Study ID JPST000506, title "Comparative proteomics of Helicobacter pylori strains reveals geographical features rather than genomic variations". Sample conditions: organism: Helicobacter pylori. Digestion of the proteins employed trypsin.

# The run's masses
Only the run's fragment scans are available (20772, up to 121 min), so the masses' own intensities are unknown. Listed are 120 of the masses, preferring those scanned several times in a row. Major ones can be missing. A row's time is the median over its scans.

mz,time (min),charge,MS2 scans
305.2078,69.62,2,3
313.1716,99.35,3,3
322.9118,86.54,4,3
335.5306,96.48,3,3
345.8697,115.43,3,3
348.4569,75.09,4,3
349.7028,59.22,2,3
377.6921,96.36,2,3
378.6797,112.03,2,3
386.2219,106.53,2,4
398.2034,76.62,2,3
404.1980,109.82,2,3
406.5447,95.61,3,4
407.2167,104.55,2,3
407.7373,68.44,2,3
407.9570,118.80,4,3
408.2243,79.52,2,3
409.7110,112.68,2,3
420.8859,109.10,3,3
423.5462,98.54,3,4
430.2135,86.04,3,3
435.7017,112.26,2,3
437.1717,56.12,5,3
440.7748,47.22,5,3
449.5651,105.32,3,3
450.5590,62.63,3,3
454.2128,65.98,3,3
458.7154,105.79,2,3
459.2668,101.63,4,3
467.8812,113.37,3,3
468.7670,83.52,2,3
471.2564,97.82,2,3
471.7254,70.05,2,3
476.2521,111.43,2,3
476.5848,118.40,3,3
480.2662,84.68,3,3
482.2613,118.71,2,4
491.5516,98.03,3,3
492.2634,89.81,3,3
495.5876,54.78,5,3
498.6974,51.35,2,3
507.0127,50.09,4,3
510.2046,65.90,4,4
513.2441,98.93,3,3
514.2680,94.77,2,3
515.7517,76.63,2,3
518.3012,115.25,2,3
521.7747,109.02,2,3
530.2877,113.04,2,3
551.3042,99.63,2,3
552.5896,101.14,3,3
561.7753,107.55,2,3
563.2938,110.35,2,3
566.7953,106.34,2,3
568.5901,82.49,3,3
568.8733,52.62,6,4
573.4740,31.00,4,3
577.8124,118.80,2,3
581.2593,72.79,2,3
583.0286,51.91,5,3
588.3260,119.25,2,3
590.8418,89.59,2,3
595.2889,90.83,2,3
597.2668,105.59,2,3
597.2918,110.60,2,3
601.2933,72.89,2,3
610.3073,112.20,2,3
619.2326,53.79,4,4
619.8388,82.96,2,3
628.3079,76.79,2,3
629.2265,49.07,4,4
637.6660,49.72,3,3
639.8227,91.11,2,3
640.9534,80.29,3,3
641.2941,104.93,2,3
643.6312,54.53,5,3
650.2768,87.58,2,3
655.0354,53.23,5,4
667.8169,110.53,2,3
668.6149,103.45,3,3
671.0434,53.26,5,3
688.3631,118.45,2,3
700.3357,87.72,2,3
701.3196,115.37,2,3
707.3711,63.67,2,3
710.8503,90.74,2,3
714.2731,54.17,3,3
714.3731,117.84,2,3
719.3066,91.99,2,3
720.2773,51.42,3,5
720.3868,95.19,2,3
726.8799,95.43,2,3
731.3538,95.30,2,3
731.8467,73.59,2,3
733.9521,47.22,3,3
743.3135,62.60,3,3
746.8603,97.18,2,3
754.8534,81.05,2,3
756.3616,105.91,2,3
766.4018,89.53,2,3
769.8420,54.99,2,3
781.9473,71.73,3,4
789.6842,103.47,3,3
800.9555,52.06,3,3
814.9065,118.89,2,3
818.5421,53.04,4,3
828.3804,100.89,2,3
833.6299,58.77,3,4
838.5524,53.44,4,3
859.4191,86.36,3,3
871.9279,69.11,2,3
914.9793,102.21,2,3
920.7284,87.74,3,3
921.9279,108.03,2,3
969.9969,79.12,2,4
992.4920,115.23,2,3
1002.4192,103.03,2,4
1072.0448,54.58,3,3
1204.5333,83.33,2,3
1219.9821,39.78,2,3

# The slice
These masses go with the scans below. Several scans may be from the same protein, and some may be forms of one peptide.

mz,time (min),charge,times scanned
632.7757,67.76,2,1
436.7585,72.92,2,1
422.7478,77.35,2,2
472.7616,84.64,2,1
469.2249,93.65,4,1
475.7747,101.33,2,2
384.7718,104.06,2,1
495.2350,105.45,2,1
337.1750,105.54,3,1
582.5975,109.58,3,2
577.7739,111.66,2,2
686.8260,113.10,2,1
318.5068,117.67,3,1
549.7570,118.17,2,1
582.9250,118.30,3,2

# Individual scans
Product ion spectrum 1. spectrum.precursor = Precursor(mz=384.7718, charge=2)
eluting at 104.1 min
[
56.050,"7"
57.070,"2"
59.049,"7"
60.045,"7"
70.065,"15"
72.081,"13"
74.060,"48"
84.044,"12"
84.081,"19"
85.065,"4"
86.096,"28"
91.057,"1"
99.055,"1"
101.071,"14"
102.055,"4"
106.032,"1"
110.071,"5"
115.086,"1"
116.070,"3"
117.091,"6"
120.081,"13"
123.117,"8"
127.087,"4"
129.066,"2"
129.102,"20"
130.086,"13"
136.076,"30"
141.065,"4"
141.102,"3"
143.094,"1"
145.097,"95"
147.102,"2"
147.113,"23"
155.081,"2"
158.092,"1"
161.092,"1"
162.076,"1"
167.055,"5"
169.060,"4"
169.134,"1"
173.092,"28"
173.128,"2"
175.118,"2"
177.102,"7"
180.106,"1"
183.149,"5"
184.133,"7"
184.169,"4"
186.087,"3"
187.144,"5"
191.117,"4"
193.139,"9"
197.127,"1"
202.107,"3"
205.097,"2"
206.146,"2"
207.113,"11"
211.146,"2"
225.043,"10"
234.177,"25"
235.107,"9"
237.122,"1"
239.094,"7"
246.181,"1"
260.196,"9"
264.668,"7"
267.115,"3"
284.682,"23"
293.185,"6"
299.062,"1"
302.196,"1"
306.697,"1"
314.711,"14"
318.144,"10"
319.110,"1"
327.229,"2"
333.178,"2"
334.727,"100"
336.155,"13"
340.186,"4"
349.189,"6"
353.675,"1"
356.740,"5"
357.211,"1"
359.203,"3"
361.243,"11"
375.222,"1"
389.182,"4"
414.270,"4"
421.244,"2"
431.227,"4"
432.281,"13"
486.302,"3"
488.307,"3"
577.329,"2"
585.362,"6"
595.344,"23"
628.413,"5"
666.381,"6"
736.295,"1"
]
Top candidate: not identified
A peptide near this m/z would explain some peaks: TAYATIK, 2+, precursor 384.22. Ions: y1 147.113, b2 173.092, y2 260.196, b3 336.155, y3 361.243, y4 432.281, y5 595.344, y6 666.381

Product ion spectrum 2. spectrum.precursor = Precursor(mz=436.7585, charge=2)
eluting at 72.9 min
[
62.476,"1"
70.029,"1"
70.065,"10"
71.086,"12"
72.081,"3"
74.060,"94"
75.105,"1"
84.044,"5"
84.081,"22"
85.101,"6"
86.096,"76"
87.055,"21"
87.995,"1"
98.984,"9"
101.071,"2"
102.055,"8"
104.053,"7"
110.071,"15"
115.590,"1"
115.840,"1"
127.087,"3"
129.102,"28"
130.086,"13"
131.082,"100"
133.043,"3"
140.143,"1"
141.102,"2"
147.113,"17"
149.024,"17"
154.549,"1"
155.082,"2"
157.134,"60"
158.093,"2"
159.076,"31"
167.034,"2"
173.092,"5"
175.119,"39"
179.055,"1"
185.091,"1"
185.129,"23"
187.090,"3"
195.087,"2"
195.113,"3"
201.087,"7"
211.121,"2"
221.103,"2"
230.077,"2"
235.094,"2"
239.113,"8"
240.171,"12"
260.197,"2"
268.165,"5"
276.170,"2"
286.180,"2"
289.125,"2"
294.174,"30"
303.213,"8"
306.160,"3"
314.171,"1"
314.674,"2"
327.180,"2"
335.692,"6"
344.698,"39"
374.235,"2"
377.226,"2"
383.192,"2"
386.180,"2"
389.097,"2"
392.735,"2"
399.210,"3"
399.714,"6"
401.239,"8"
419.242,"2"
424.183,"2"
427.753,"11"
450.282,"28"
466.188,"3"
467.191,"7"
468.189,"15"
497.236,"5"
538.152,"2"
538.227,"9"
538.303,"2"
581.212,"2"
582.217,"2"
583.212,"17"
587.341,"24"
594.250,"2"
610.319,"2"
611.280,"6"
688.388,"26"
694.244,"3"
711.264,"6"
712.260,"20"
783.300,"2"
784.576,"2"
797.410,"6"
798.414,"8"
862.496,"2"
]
Top candidate: ALTHFKR
Assignment confidence: 99%
Alternatives: -
Fragment assignments: {"175.119": "y1", "303.213": "y2", "450.282": "y3", "587.341": "y4", "294.174": "y4^2+", "688.388": "y5", "344.698": "y5^2+", "401.239": "y6^2+", "185.129": "b2", "286.180": "b3", "158.093": "y1-17", "335.692": "y5-18^2+", "268.165": "b3-18", "157.134": "a2", "427.753": "precursor-18^2+", "386.180": "int(THF)", "74.060": "imm. T", "84.081": "imm. K-17", "86.096": "imm. L/I", "110.071": "imm. H"}

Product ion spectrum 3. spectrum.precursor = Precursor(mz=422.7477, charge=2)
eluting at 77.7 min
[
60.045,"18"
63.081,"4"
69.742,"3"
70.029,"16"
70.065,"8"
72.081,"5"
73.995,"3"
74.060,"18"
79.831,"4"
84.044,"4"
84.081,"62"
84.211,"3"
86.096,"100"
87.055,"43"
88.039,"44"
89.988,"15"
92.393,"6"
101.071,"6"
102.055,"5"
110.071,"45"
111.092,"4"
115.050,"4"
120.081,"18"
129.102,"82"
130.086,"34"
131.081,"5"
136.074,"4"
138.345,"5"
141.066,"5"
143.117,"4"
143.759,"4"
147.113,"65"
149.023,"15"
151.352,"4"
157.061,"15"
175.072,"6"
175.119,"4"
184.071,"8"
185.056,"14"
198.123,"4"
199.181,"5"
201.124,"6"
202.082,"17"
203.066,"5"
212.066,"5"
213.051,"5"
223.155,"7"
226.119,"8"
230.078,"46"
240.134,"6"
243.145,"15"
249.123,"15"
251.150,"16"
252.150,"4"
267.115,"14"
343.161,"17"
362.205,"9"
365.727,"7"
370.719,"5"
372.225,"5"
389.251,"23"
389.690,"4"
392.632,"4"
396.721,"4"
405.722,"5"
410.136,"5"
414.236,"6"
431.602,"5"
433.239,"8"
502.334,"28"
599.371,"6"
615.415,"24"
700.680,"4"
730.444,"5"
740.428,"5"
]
Top candidate: NDLLNKK
Assignment confidence: 98%
Alternatives: -
Fragment assignments: {"147.113": "y1", "389.251": "y3", "502.334": "y4", "615.415": "y5", "730.444": "y6", "365.727": "y6^2+", "230.078": "b2", "343.161": "b3", "129.102": "y1-18", "130.086": "y1-17", "372.225": "y3-17", "212.066": "b2-18", "213.051": "b2-17", "87.055": "a1", "202.082": "a2", "414.236": "precursor-17^2+", "243.145": "int(NK)", "84.081": "imm. K-17", "86.096": "imm. L/I", "88.039": "imm. D"}

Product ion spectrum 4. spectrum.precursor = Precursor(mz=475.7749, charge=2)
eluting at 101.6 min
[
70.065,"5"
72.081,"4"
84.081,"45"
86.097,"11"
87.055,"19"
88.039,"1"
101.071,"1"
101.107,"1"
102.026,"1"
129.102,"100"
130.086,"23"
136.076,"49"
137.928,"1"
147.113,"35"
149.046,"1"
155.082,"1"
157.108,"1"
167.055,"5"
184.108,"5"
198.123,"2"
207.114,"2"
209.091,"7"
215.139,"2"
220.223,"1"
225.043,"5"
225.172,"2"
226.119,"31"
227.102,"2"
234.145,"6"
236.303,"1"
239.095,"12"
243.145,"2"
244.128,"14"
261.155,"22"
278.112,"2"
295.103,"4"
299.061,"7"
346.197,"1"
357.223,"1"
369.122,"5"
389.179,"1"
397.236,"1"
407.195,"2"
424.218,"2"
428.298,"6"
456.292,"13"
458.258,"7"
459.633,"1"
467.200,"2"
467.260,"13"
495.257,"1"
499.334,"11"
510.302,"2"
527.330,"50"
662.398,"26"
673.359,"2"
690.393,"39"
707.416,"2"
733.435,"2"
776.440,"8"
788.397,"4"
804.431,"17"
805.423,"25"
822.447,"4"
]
Top candidate: RLSVAYNK
Assignment confidence: 99%
Alternatives: -
Fragment assignments: {"147.113": "y1", "261.155": "y2", "424.218": "y3", "495.257": "y4", "357.223": "b3", "456.292": "b4", "527.330": "b5", "690.393": "b6", "804.431": "b7", "129.102": "y1-18", "130.086": "y1-17", "243.145": "y2-18", "244.128": "y2-17", "407.195": "y3-17", "510.302": "b5-17", "673.359": "b6-17", "428.298": "a4", "499.334": "a5", "662.398": "a6", "776.440": "a7", "467.260": "precursor-17^2+", "278.112": "int(YN)", "72.081": "imm. V", "84.081": "imm. K-17", "86.097": "imm. L/I", "87.055": "imm. N", "101.107": "imm. K", "136.076": "imm. Y"}

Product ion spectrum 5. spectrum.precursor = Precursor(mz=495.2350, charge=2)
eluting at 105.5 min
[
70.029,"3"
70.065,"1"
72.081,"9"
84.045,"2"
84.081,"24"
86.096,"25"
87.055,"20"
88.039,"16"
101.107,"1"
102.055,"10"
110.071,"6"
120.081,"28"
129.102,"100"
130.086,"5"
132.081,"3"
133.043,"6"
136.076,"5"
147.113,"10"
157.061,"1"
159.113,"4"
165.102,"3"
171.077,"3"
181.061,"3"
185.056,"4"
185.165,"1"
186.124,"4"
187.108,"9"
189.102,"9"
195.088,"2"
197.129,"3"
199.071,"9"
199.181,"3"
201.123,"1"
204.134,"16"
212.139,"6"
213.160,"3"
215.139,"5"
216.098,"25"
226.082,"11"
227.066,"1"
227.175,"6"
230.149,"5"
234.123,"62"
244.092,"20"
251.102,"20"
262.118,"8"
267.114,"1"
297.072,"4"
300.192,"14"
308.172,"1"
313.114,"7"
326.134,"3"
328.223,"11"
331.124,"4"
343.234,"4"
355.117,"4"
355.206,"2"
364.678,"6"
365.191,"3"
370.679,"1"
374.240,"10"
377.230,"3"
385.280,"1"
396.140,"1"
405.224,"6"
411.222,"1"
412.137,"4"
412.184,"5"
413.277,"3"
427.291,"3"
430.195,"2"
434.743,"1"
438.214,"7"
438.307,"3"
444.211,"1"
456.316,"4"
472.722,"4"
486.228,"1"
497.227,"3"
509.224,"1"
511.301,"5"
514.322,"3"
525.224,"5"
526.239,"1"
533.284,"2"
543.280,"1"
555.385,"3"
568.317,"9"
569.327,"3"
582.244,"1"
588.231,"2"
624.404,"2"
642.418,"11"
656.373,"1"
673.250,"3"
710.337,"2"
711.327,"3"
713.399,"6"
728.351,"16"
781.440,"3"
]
Top candidate: [Carbamidomethyl]-GFC[Carbamidomethyl]GHGIGK
Assignment confidence: 85%
Alternatives: -
Fragment assignments: {"147.113": "y1", "204.134": "y2", "374.240": "y4", "511.301": "y5", "568.317": "y6", "728.351": "y7", "364.678": "y7^2+", "438.214": "y8^2+", "262.118": "b2", "673.250": "b6", "129.102": "y1-18", "130.086": "y1-17", "186.124": "y2-18", "187.108": "y2-17", "300.192": "y3-17", "711.327": "y7-17", "87.055": "a1", "234.123": "a2", "486.228": "precursor-18^2+", "308.172": "int(HGI)", "355.117": "int(C[Carbamidomethyl]GH)", "365.191": "int(GHGI)", "412.137": "int(C[Carbamidomethyl]GHG)", "84.081": "imm. K-17", "86.096": "imm. L/I", "101.107": "imm. K", "110.071": "imm. H", "120.081": "imm. F", "133.043": "imm. C(cam)"}

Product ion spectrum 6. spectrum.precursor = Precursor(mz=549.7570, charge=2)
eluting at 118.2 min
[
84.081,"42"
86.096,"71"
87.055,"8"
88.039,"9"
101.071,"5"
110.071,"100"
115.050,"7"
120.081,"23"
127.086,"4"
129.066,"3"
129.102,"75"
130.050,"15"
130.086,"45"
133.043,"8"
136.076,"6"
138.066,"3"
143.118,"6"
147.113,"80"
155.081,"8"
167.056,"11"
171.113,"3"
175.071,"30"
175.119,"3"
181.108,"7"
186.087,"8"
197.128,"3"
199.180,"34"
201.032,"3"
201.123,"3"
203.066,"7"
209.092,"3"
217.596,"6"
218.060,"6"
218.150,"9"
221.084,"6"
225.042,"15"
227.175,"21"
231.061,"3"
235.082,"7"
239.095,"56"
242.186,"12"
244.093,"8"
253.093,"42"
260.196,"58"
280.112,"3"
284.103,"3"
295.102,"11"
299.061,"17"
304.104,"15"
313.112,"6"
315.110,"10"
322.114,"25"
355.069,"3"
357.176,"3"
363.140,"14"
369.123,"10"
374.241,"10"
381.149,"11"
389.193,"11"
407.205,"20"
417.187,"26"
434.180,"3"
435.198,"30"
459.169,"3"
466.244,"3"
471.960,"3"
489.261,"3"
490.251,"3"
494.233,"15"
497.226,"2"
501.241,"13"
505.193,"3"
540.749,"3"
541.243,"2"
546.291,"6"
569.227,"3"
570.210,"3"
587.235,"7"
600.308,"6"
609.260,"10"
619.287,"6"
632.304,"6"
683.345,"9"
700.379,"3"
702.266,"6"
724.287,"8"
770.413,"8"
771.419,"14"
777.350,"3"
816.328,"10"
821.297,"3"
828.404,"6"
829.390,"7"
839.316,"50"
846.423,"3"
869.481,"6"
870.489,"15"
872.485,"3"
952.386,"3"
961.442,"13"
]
Top candidate: HN[Deamidated]QLDDDIK
Assignment confidence: 99%
Alternatives: -
Fragment assignments: {"147.113": "y1", "260.196": "y2", "490.251": "y4", "846.423": "y7", "961.442": "y8", "253.093": "b2", "381.149": "b3", "494.233": "b4", "609.260": "b5", "724.287": "b6", "839.316": "b7", "952.386": "b8", "129.102": "y1-18", "130.086": "y1-17", "242.186": "y2-18", "828.404": "y7-18", "829.390": "y7-17", "235.082": "b2-18", "363.140": "b3-18", "821.297": "b7-18", "540.749": "precursor-18^2+", "541.243": "precursor-17^2+", "203.066": "int(DD-28)", "231.061": "int(DD)", "244.093": "int(N[Deamidated]Q)", "357.176": "int(N[Deamidated]QL)", "459.169": "int(LDDD)", "84.081": "imm. K-17", "86.096": "imm. L/I", "88.039": "imm. D", "101.071": "imm. Q", "110.071": "imm. H"}

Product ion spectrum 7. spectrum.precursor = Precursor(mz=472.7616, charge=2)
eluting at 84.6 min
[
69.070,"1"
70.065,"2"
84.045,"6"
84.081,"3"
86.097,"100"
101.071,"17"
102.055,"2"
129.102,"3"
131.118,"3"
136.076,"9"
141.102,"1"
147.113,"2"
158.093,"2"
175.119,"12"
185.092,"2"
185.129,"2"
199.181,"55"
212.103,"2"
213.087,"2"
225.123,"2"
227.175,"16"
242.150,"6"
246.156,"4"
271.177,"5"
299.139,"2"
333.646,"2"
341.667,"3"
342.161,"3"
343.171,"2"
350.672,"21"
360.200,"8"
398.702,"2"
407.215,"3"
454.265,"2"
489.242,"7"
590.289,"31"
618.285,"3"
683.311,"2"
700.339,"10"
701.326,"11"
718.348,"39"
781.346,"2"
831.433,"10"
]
Top candidate: ILQTENAR
Assignment confidence: 99%
Alternatives: -
Fragment assignments: {"175.119": "y1", "246.156": "y2", "360.200": "y3", "489.242": "y4", "590.289": "y5", "718.348": "y6", "831.433": "y7", "227.175": "b2", "158.093": "y1-17", "343.171": "y3-17", "700.339": "y6-18", "701.326": "y6-17", "350.672": "y6-18^2+", "407.215": "y7-18^2+", "199.181": "a2", "242.150": "int(LQ)", "84.045": "imm. E-18", "86.097": "imm. L/I", "101.071": "imm. Q", "102.055": "imm. E"}

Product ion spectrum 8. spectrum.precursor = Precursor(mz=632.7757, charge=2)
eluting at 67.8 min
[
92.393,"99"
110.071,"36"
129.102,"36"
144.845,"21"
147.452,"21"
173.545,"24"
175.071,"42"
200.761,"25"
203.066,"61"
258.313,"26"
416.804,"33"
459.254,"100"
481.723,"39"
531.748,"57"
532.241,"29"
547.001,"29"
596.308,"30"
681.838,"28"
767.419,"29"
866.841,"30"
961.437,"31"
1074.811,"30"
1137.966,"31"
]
Top candidate: SDTSDYHGGPTK
Assignment confidence: 90%
Alternatives: -
Fragment assignments: {"459.254": "y5", "596.308": "y6", "961.437": "y9", "531.748": "y10^2+", "203.066": "b2", "129.102": "y1-18", "175.071": "a2", "110.071": "imm. H"}

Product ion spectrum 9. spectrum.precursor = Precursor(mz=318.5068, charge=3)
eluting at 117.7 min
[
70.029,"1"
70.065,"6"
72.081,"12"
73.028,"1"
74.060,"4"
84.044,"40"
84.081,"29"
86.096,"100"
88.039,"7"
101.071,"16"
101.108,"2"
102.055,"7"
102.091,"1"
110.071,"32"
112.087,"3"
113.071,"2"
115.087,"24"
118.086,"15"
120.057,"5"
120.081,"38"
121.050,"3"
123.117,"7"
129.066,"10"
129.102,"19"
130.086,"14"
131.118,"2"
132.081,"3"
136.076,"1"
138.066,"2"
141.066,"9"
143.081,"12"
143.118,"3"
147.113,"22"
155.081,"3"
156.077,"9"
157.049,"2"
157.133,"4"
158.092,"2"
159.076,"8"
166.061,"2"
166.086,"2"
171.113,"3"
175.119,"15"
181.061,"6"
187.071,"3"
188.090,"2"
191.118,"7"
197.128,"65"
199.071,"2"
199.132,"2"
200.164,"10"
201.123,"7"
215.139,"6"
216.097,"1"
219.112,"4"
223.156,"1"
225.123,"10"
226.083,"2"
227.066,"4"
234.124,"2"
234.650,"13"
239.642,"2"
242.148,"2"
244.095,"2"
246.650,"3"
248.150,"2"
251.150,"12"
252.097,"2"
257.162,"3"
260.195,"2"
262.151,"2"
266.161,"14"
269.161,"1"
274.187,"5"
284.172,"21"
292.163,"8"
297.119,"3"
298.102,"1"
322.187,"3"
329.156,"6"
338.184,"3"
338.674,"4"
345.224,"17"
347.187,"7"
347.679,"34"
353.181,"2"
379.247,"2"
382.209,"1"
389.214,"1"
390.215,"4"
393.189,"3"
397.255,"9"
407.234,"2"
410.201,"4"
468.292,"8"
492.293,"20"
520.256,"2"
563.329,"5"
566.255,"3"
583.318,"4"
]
Top candidate: ELQDALHK
Assignment confidence: 98%
Alternatives: -
Fragment assignments: {"147.113": "y1", "74.060": "y1^2+", "284.172": "y2", "397.255": "y3", "199.132": "y3^2+", "468.292": "y4", "234.650": "y4^2+", "583.318": "y5", "292.163": "y5^2+", "129.102": "y1-18", "130.086": "y1-17", "266.161": "y2-18", "379.247": "y3-18", "347.187": "y6-18^2+", "347.679": "y6-17^2+", "225.123": "b2-18", "353.181": "b3-18", "102.055": "a1", "215.139": "a2", "322.187": "int(ALH)", "84.044": "imm. E-18", "84.081": "imm. K-17", "86.096": "imm. L/I", "88.039": "imm. D", "101.071": "imm. Q", "101.108": "imm. K", "110.071": "imm. H"}

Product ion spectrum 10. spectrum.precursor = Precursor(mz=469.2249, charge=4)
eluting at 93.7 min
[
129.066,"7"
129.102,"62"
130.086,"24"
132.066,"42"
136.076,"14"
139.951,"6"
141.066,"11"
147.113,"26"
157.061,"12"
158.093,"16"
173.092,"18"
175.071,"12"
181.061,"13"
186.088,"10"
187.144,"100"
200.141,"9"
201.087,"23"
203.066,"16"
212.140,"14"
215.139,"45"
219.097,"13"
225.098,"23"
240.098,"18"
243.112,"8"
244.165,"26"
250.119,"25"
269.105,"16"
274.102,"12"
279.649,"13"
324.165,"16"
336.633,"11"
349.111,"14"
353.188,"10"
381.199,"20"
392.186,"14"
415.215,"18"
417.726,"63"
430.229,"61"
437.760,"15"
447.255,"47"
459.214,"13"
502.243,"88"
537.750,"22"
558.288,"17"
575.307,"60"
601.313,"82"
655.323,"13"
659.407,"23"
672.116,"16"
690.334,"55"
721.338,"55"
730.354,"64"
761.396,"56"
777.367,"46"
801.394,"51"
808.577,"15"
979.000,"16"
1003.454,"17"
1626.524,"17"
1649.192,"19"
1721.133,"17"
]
Top candidate: KTAEQQNASDAEVSHMK
Assignment confidence: 99%
Alternatives: -
Fragment assignments: {"147.113": "y1", "415.215": "y3", "502.243": "y4", "601.313": "y5", "730.354": "y6", "801.394": "y7", "1003.454": "y9", "537.750": "y10^2+", "430.229": "b4", "558.288": "b5", "279.649": "b5^2+", "129.102": "y1-18", "130.086": "y1-17", "243.112": "y4-17^2+", "212.140": "b2-18", "392.186": "b7-17^2+", "721.338": "b14-18^2+", "274.102": "int(ASD)", "324.165": "int(VSH)"}

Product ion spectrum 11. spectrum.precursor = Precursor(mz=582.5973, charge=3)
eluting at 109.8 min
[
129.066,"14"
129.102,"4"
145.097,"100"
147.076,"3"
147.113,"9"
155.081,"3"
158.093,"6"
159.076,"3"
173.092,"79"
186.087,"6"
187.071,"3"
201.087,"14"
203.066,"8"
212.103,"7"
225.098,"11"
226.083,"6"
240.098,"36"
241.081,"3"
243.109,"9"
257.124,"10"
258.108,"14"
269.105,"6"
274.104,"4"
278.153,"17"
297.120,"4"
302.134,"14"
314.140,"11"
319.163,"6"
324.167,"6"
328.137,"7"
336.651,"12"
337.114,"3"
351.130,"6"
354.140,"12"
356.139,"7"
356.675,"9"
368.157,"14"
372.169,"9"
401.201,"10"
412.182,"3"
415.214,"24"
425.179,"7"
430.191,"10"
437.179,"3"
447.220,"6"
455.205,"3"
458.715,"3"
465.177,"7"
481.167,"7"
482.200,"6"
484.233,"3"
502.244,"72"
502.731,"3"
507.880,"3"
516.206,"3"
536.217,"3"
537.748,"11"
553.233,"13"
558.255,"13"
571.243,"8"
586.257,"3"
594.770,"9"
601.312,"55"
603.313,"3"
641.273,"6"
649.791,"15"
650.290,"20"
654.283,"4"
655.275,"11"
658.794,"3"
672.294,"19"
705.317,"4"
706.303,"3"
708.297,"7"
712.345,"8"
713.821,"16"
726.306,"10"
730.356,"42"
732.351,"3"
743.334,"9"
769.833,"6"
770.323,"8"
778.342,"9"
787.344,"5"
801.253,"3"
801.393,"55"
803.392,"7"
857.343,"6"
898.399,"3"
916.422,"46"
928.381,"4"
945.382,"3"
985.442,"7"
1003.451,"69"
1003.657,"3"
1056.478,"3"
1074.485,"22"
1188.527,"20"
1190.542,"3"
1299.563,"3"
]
Relative to scan 10, this peptide measures about 128.10 Da lighter. Shared peaks include that scan's y1, y3, y4, y5, y6, y7, y9 and y10^2+. Shifted by that mass: that scan's b4 to 302.134 (b3 here), b5 to 430.191 (b4 here).
Top candidate: TAEQQNASDAEVSHMK
Assignment confidence: 99%
Alternatives: -
Fragment assignments: {"147.113": "y1", "278.153": "y2", "415.214": "y3", "502.244": "y4", "601.312": "y5", "730.356": "y6", "801.393": "y7", "401.201": "y7^2+", "916.422": "y8", "458.715": "y8^2+", "1003.451": "y9", "1074.485": "y10", "537.748": "y10^2+", "1188.527": "y11", "594.770": "y11^2+", "658.794": "y12^2+", "787.344": "y14^2+", "173.092": "b2", "302.134": "b3", "430.191": "b4", "558.255": "b5", "672.294": "b6", "743.334": "b7", "945.382": "b9", "129.102": "y1-18", "484.233": "y4-18", "243.109": "y4-17^2+", "712.345": "y6-18", "356.675": "y6-18^2+", "898.399": "y8-18", "985.442": "y9-18", "1056.478": "y10-18", "586.257": "y11-17^2+", "1299.563": "y12-17", "649.791": "y12-18^2+", "650.290": "y12-17^2+", "713.821": "y13-18^2+", "778.342": "y14-18^2+", "155.081": "b2-18", "412.182": "b4-18", "654.283": "b6-18", "655.275": "b6-17", "726.306": "b7-17", "145.097": "a2", "158.093": "int(NA-28)", "159.076": "int(AS)", "186.087": "int(NA)", "187.071": "int(DA)", "201.087": "int(AE)", "203.066": "int(SD)", "225.098": "int(SH)", "240.098": "int(EQ-18)", "257.124": "int(QQ)", "258.108": "int(EQ)", "269.105": "int(HM)", "274.104": "int(ASD)", "324.167": "int(VSH)", "356.139": "int(SHM)", "455.205": "int(VSHM)"}

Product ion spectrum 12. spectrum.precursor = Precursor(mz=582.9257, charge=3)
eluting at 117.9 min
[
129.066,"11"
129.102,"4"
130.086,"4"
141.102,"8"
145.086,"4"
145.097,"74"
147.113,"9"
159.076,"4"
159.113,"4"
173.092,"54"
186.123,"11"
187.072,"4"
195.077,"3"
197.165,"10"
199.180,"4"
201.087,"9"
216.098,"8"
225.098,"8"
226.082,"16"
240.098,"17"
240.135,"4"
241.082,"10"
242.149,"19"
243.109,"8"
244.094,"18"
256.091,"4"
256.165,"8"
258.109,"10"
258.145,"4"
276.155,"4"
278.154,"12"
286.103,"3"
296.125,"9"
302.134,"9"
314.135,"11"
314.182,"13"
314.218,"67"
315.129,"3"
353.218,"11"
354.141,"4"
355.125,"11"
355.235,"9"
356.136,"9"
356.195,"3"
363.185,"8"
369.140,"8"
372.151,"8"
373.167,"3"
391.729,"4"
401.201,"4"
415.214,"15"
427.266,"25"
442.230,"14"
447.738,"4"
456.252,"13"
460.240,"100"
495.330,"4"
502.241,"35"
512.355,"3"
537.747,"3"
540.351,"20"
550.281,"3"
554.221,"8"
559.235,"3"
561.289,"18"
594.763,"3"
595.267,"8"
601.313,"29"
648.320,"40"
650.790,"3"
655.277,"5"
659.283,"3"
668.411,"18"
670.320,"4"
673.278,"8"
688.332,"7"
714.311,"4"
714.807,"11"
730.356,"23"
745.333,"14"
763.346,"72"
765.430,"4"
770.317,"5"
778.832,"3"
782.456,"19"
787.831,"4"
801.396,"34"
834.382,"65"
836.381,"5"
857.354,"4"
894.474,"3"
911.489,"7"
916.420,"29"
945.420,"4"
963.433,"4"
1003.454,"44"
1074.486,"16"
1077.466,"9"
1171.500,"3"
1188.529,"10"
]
Relative to scan 11, the neutral mass is about 0.99 Da heavier. The peaks in common include scan 11's y7, y7^2+, y8, y9, y10, y10^2+, y11 and y11^2+. Shifted by that mass, divided by the ion's charge: that scan's b5 to 559.235, b6 to 673.278, y12^2+ to 659.283, y14^2+ to 787.831.
Top candidate: TAEQQ[Deamidated]NASDAEVSHMK
Assignment confidence: 75%
Alternatives: TAEQ[Deamidated]QNASDAEVSHMK [25%]
Fragment assignments, assuming the first: {"147.113": "y1", "278.154": "y2", "415.214": "y3", "502.241": "y4", "601.313": "y5", "730.356": "y6", "801.396": "y7", "401.201": "y7^2+", "916.420": "y8", "1003.454": "y9", "1074.486": "y10", "537.747": "y10^2+", "1188.529": "y11", "594.763": "y11^2+", "659.283": "y12^2+", "787.831": "y14^2+", "173.092": "b2", "302.134": "b3", "559.235": "b5", "673.278": "b6", "129.102": "y1-18", "130.086": "y1-17", "243.109": "y4-17^2+", "1171.500": "y11-17", "714.311": "y13-18^2+", "714.807": "y13-17^2+", "778.832": "y14-18^2+", "655.277": "b6-18", "145.097": "a2", "315.129": "int(Q[Deamidated]NA)", "356.136": "int(SHM)", "372.151": "int(QQ[Deamidated]N)"}

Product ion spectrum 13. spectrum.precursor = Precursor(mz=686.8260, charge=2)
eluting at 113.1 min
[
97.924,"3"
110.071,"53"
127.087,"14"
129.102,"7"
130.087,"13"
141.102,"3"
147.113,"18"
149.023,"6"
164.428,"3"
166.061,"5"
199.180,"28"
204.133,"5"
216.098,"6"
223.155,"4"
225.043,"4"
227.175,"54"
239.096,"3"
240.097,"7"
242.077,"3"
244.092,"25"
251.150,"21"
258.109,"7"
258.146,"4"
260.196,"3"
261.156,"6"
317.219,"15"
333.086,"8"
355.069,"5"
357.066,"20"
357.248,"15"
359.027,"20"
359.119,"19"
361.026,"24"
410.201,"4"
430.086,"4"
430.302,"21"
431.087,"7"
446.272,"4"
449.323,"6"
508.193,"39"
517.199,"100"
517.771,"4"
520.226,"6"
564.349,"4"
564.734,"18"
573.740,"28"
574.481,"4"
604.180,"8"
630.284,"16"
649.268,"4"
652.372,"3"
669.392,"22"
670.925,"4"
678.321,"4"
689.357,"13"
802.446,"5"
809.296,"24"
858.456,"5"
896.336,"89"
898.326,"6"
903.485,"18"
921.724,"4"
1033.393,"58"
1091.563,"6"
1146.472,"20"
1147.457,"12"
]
Top candidate: ILIHSC[Carbamidomethyl]EQC[Carbamidomethyl]GR
Assignment confidence: 99%
Alternatives: -
Fragment assignments: {"520.226": "y4", "649.268": "y5", "809.296": "y6", "896.336": "y7", "1033.393": "y8", "517.199": "y8^2+", "1146.472": "y9", "573.740": "y9^2+", "630.284": "y10^2+", "227.175": "b2", "564.349": "b5", "508.193": "y8-18^2+", "564.734": "y9-18^2+", "199.180": "a2", "678.321": "precursor-17^2+", "223.155": "int(IH-28)", "240.097": "int(EQ-18)", "251.150": "int(IH)", "258.109": "int(EQ)", "110.071": "imm. H"}

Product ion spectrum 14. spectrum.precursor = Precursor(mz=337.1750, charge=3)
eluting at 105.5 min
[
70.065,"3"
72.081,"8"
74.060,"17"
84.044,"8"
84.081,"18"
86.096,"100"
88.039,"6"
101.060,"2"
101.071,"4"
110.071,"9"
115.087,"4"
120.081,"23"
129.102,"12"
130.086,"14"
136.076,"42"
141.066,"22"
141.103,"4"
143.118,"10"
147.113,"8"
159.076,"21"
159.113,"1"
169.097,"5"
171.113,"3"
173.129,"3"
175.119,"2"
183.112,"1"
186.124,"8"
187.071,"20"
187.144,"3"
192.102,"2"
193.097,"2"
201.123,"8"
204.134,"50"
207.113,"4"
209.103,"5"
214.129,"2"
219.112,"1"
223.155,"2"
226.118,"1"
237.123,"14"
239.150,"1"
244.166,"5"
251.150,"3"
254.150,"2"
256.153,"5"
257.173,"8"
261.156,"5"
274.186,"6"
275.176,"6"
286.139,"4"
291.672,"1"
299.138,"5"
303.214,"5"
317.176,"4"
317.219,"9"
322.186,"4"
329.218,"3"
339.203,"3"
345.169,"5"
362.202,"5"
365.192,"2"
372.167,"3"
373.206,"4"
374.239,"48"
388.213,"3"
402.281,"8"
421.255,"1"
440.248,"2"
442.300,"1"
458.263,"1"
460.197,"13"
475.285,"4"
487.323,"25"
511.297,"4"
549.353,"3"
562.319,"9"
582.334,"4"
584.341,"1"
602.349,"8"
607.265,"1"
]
Top candidate: TYYAHLNK
Assignment confidence: 99%
Alternatives: -
Fragment assignments: {"147.113": "y1", "74.060": "y1^2+", "261.156": "y2", "374.239": "y3", "511.297": "y4", "256.153": "y4^2+", "582.334": "y5", "291.672": "y5^2+", "373.206": "y6^2+", "129.102": "y1-18", "130.086": "y1-17", "237.123": "a2", "322.186": "int(AHL)", "365.192": "int(HLN)", "372.167": "int(YAH)", "84.081": "imm. K-17", "86.096": "imm. L/I", "110.071": "imm. H", "136.076": "imm. Y"}

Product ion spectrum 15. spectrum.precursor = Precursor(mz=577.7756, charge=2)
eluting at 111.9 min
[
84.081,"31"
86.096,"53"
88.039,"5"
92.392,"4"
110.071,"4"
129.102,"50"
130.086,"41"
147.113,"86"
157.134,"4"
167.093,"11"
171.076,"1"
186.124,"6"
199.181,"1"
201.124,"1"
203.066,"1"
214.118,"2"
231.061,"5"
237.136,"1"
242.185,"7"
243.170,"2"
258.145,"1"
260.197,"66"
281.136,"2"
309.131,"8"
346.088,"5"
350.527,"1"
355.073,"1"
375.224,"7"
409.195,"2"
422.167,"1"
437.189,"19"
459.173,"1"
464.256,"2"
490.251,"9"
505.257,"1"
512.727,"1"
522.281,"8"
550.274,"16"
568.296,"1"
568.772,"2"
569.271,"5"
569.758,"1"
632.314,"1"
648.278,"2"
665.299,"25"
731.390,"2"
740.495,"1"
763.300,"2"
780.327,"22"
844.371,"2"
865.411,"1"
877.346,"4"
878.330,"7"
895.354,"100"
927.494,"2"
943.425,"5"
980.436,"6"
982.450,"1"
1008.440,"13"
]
Compared with scan 6, this peptide measures about 56.04 Da heavier. Shared peaks include that scan's y1, y2 and y4. Moved by the same mass: that scan's b2 to 309.131, b3 to 437.189, b4 to 550.274, b5 to 665.299, b6 to 780.327.
Top candidate: [Carbamidomethyl]-HNQLDDDIK
Assignment confidence: 70%
Alternatives: -
Fragment assignments: {"147.113": "y1", "260.197": "y2", "375.224": "y3", "490.251": "y4", "309.131": "b2", "437.189": "b3", "550.274": "b4", "665.299": "b5", "780.327": "b6", "895.354": "b7", "1008.440": "b8", "129.102": "y1-18", "130.086": "y1-17", "242.185": "y2-18", "243.170": "y2-17", "648.278": "b5-17", "763.300": "b6-17", "877.346": "b7-18", "878.330": "b7-17", "167.093": "a1", "281.136": "a2", "409.195": "a3", "522.281": "a4", "568.772": "precursor-18^2+", "203.066": "int(DD-28)", "231.061": "int(DD)", "346.088": "int(DDD)", "459.173": "int(LDDD)", "84.081": "imm. K-17", "86.096": "imm. L/I", "88.039": "imm. D", "110.071": "imm. H"}

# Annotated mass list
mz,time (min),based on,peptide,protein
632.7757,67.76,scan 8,SDTSDYHGGPTK,Alginate lyase (A0A2A6YM26)
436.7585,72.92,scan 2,ALTHFKR,hcpD
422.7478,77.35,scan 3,NDLLNKK,Secreted protein (A0A377IS38)
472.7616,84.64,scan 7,ILQTENAR,Secreted protein (A0A377IS38)
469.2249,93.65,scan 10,KTAEQQNASDAEVSHMK,DUF465 domain-containing protein (A0A024C2Q9)
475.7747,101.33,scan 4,RLSVAYNK,Alginate lyase (A0A2A6YM26)
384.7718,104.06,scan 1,unassigned,-
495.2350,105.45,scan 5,[Carbamidomethyl]-GFC[Carbamidomethyl]GHGIGK,map
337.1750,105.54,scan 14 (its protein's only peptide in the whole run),TYYAHLNK,ToxR-activated gene (TagE) (A0A238GXD2) (rests on one peptide)
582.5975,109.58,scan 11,TAEQQNASDAEVSHMK,DUF465 domain-containing protein (A0A024C2Q9)
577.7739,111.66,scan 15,[Carbamidomethyl]-HNQLDDDIK (uncertain),"DUF465 domain-containing protein (A0A024C2Q9), if the peptide is right"
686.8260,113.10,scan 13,ILIHSC[Carbamidomethyl]EQC[Carbamidomethyl]GR,rsmE
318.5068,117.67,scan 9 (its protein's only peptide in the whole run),ELQDALHK,MerR family transcriptional regulator (A0A0B2EBM6) (rests on one peptide)
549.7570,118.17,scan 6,HN[Deamidated]QLDDDIK,DUF465 domain-containing protein (A0A024C2Q9)
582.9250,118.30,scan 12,TAEQQ[Deamidated]NASDAEVSHMK (site uncertain),DUF465 domain-containing protein (A0A024C2Q9)

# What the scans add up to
- Scans 3 and 7: 2 peptides of Secreted protein (NCTC13338_01250, A0A377IS38). These scans cover residues 53-60 and 66-72 of its 228 residues.
- Scans 4 and 8: 2 peptides of Alginate lyase (B0X64_03130, A0A2A6YM26). These scans cover residues 218-229 and 266-273 of its 333 residues.
- Scans 6, 10, 11 and 12: 3 peptides of DUF465 domain-containing protein (AA973_05620, A0A024C2Q9). These scans cover residues 26-50 of its 76 residues. Scan 15 may belong here too.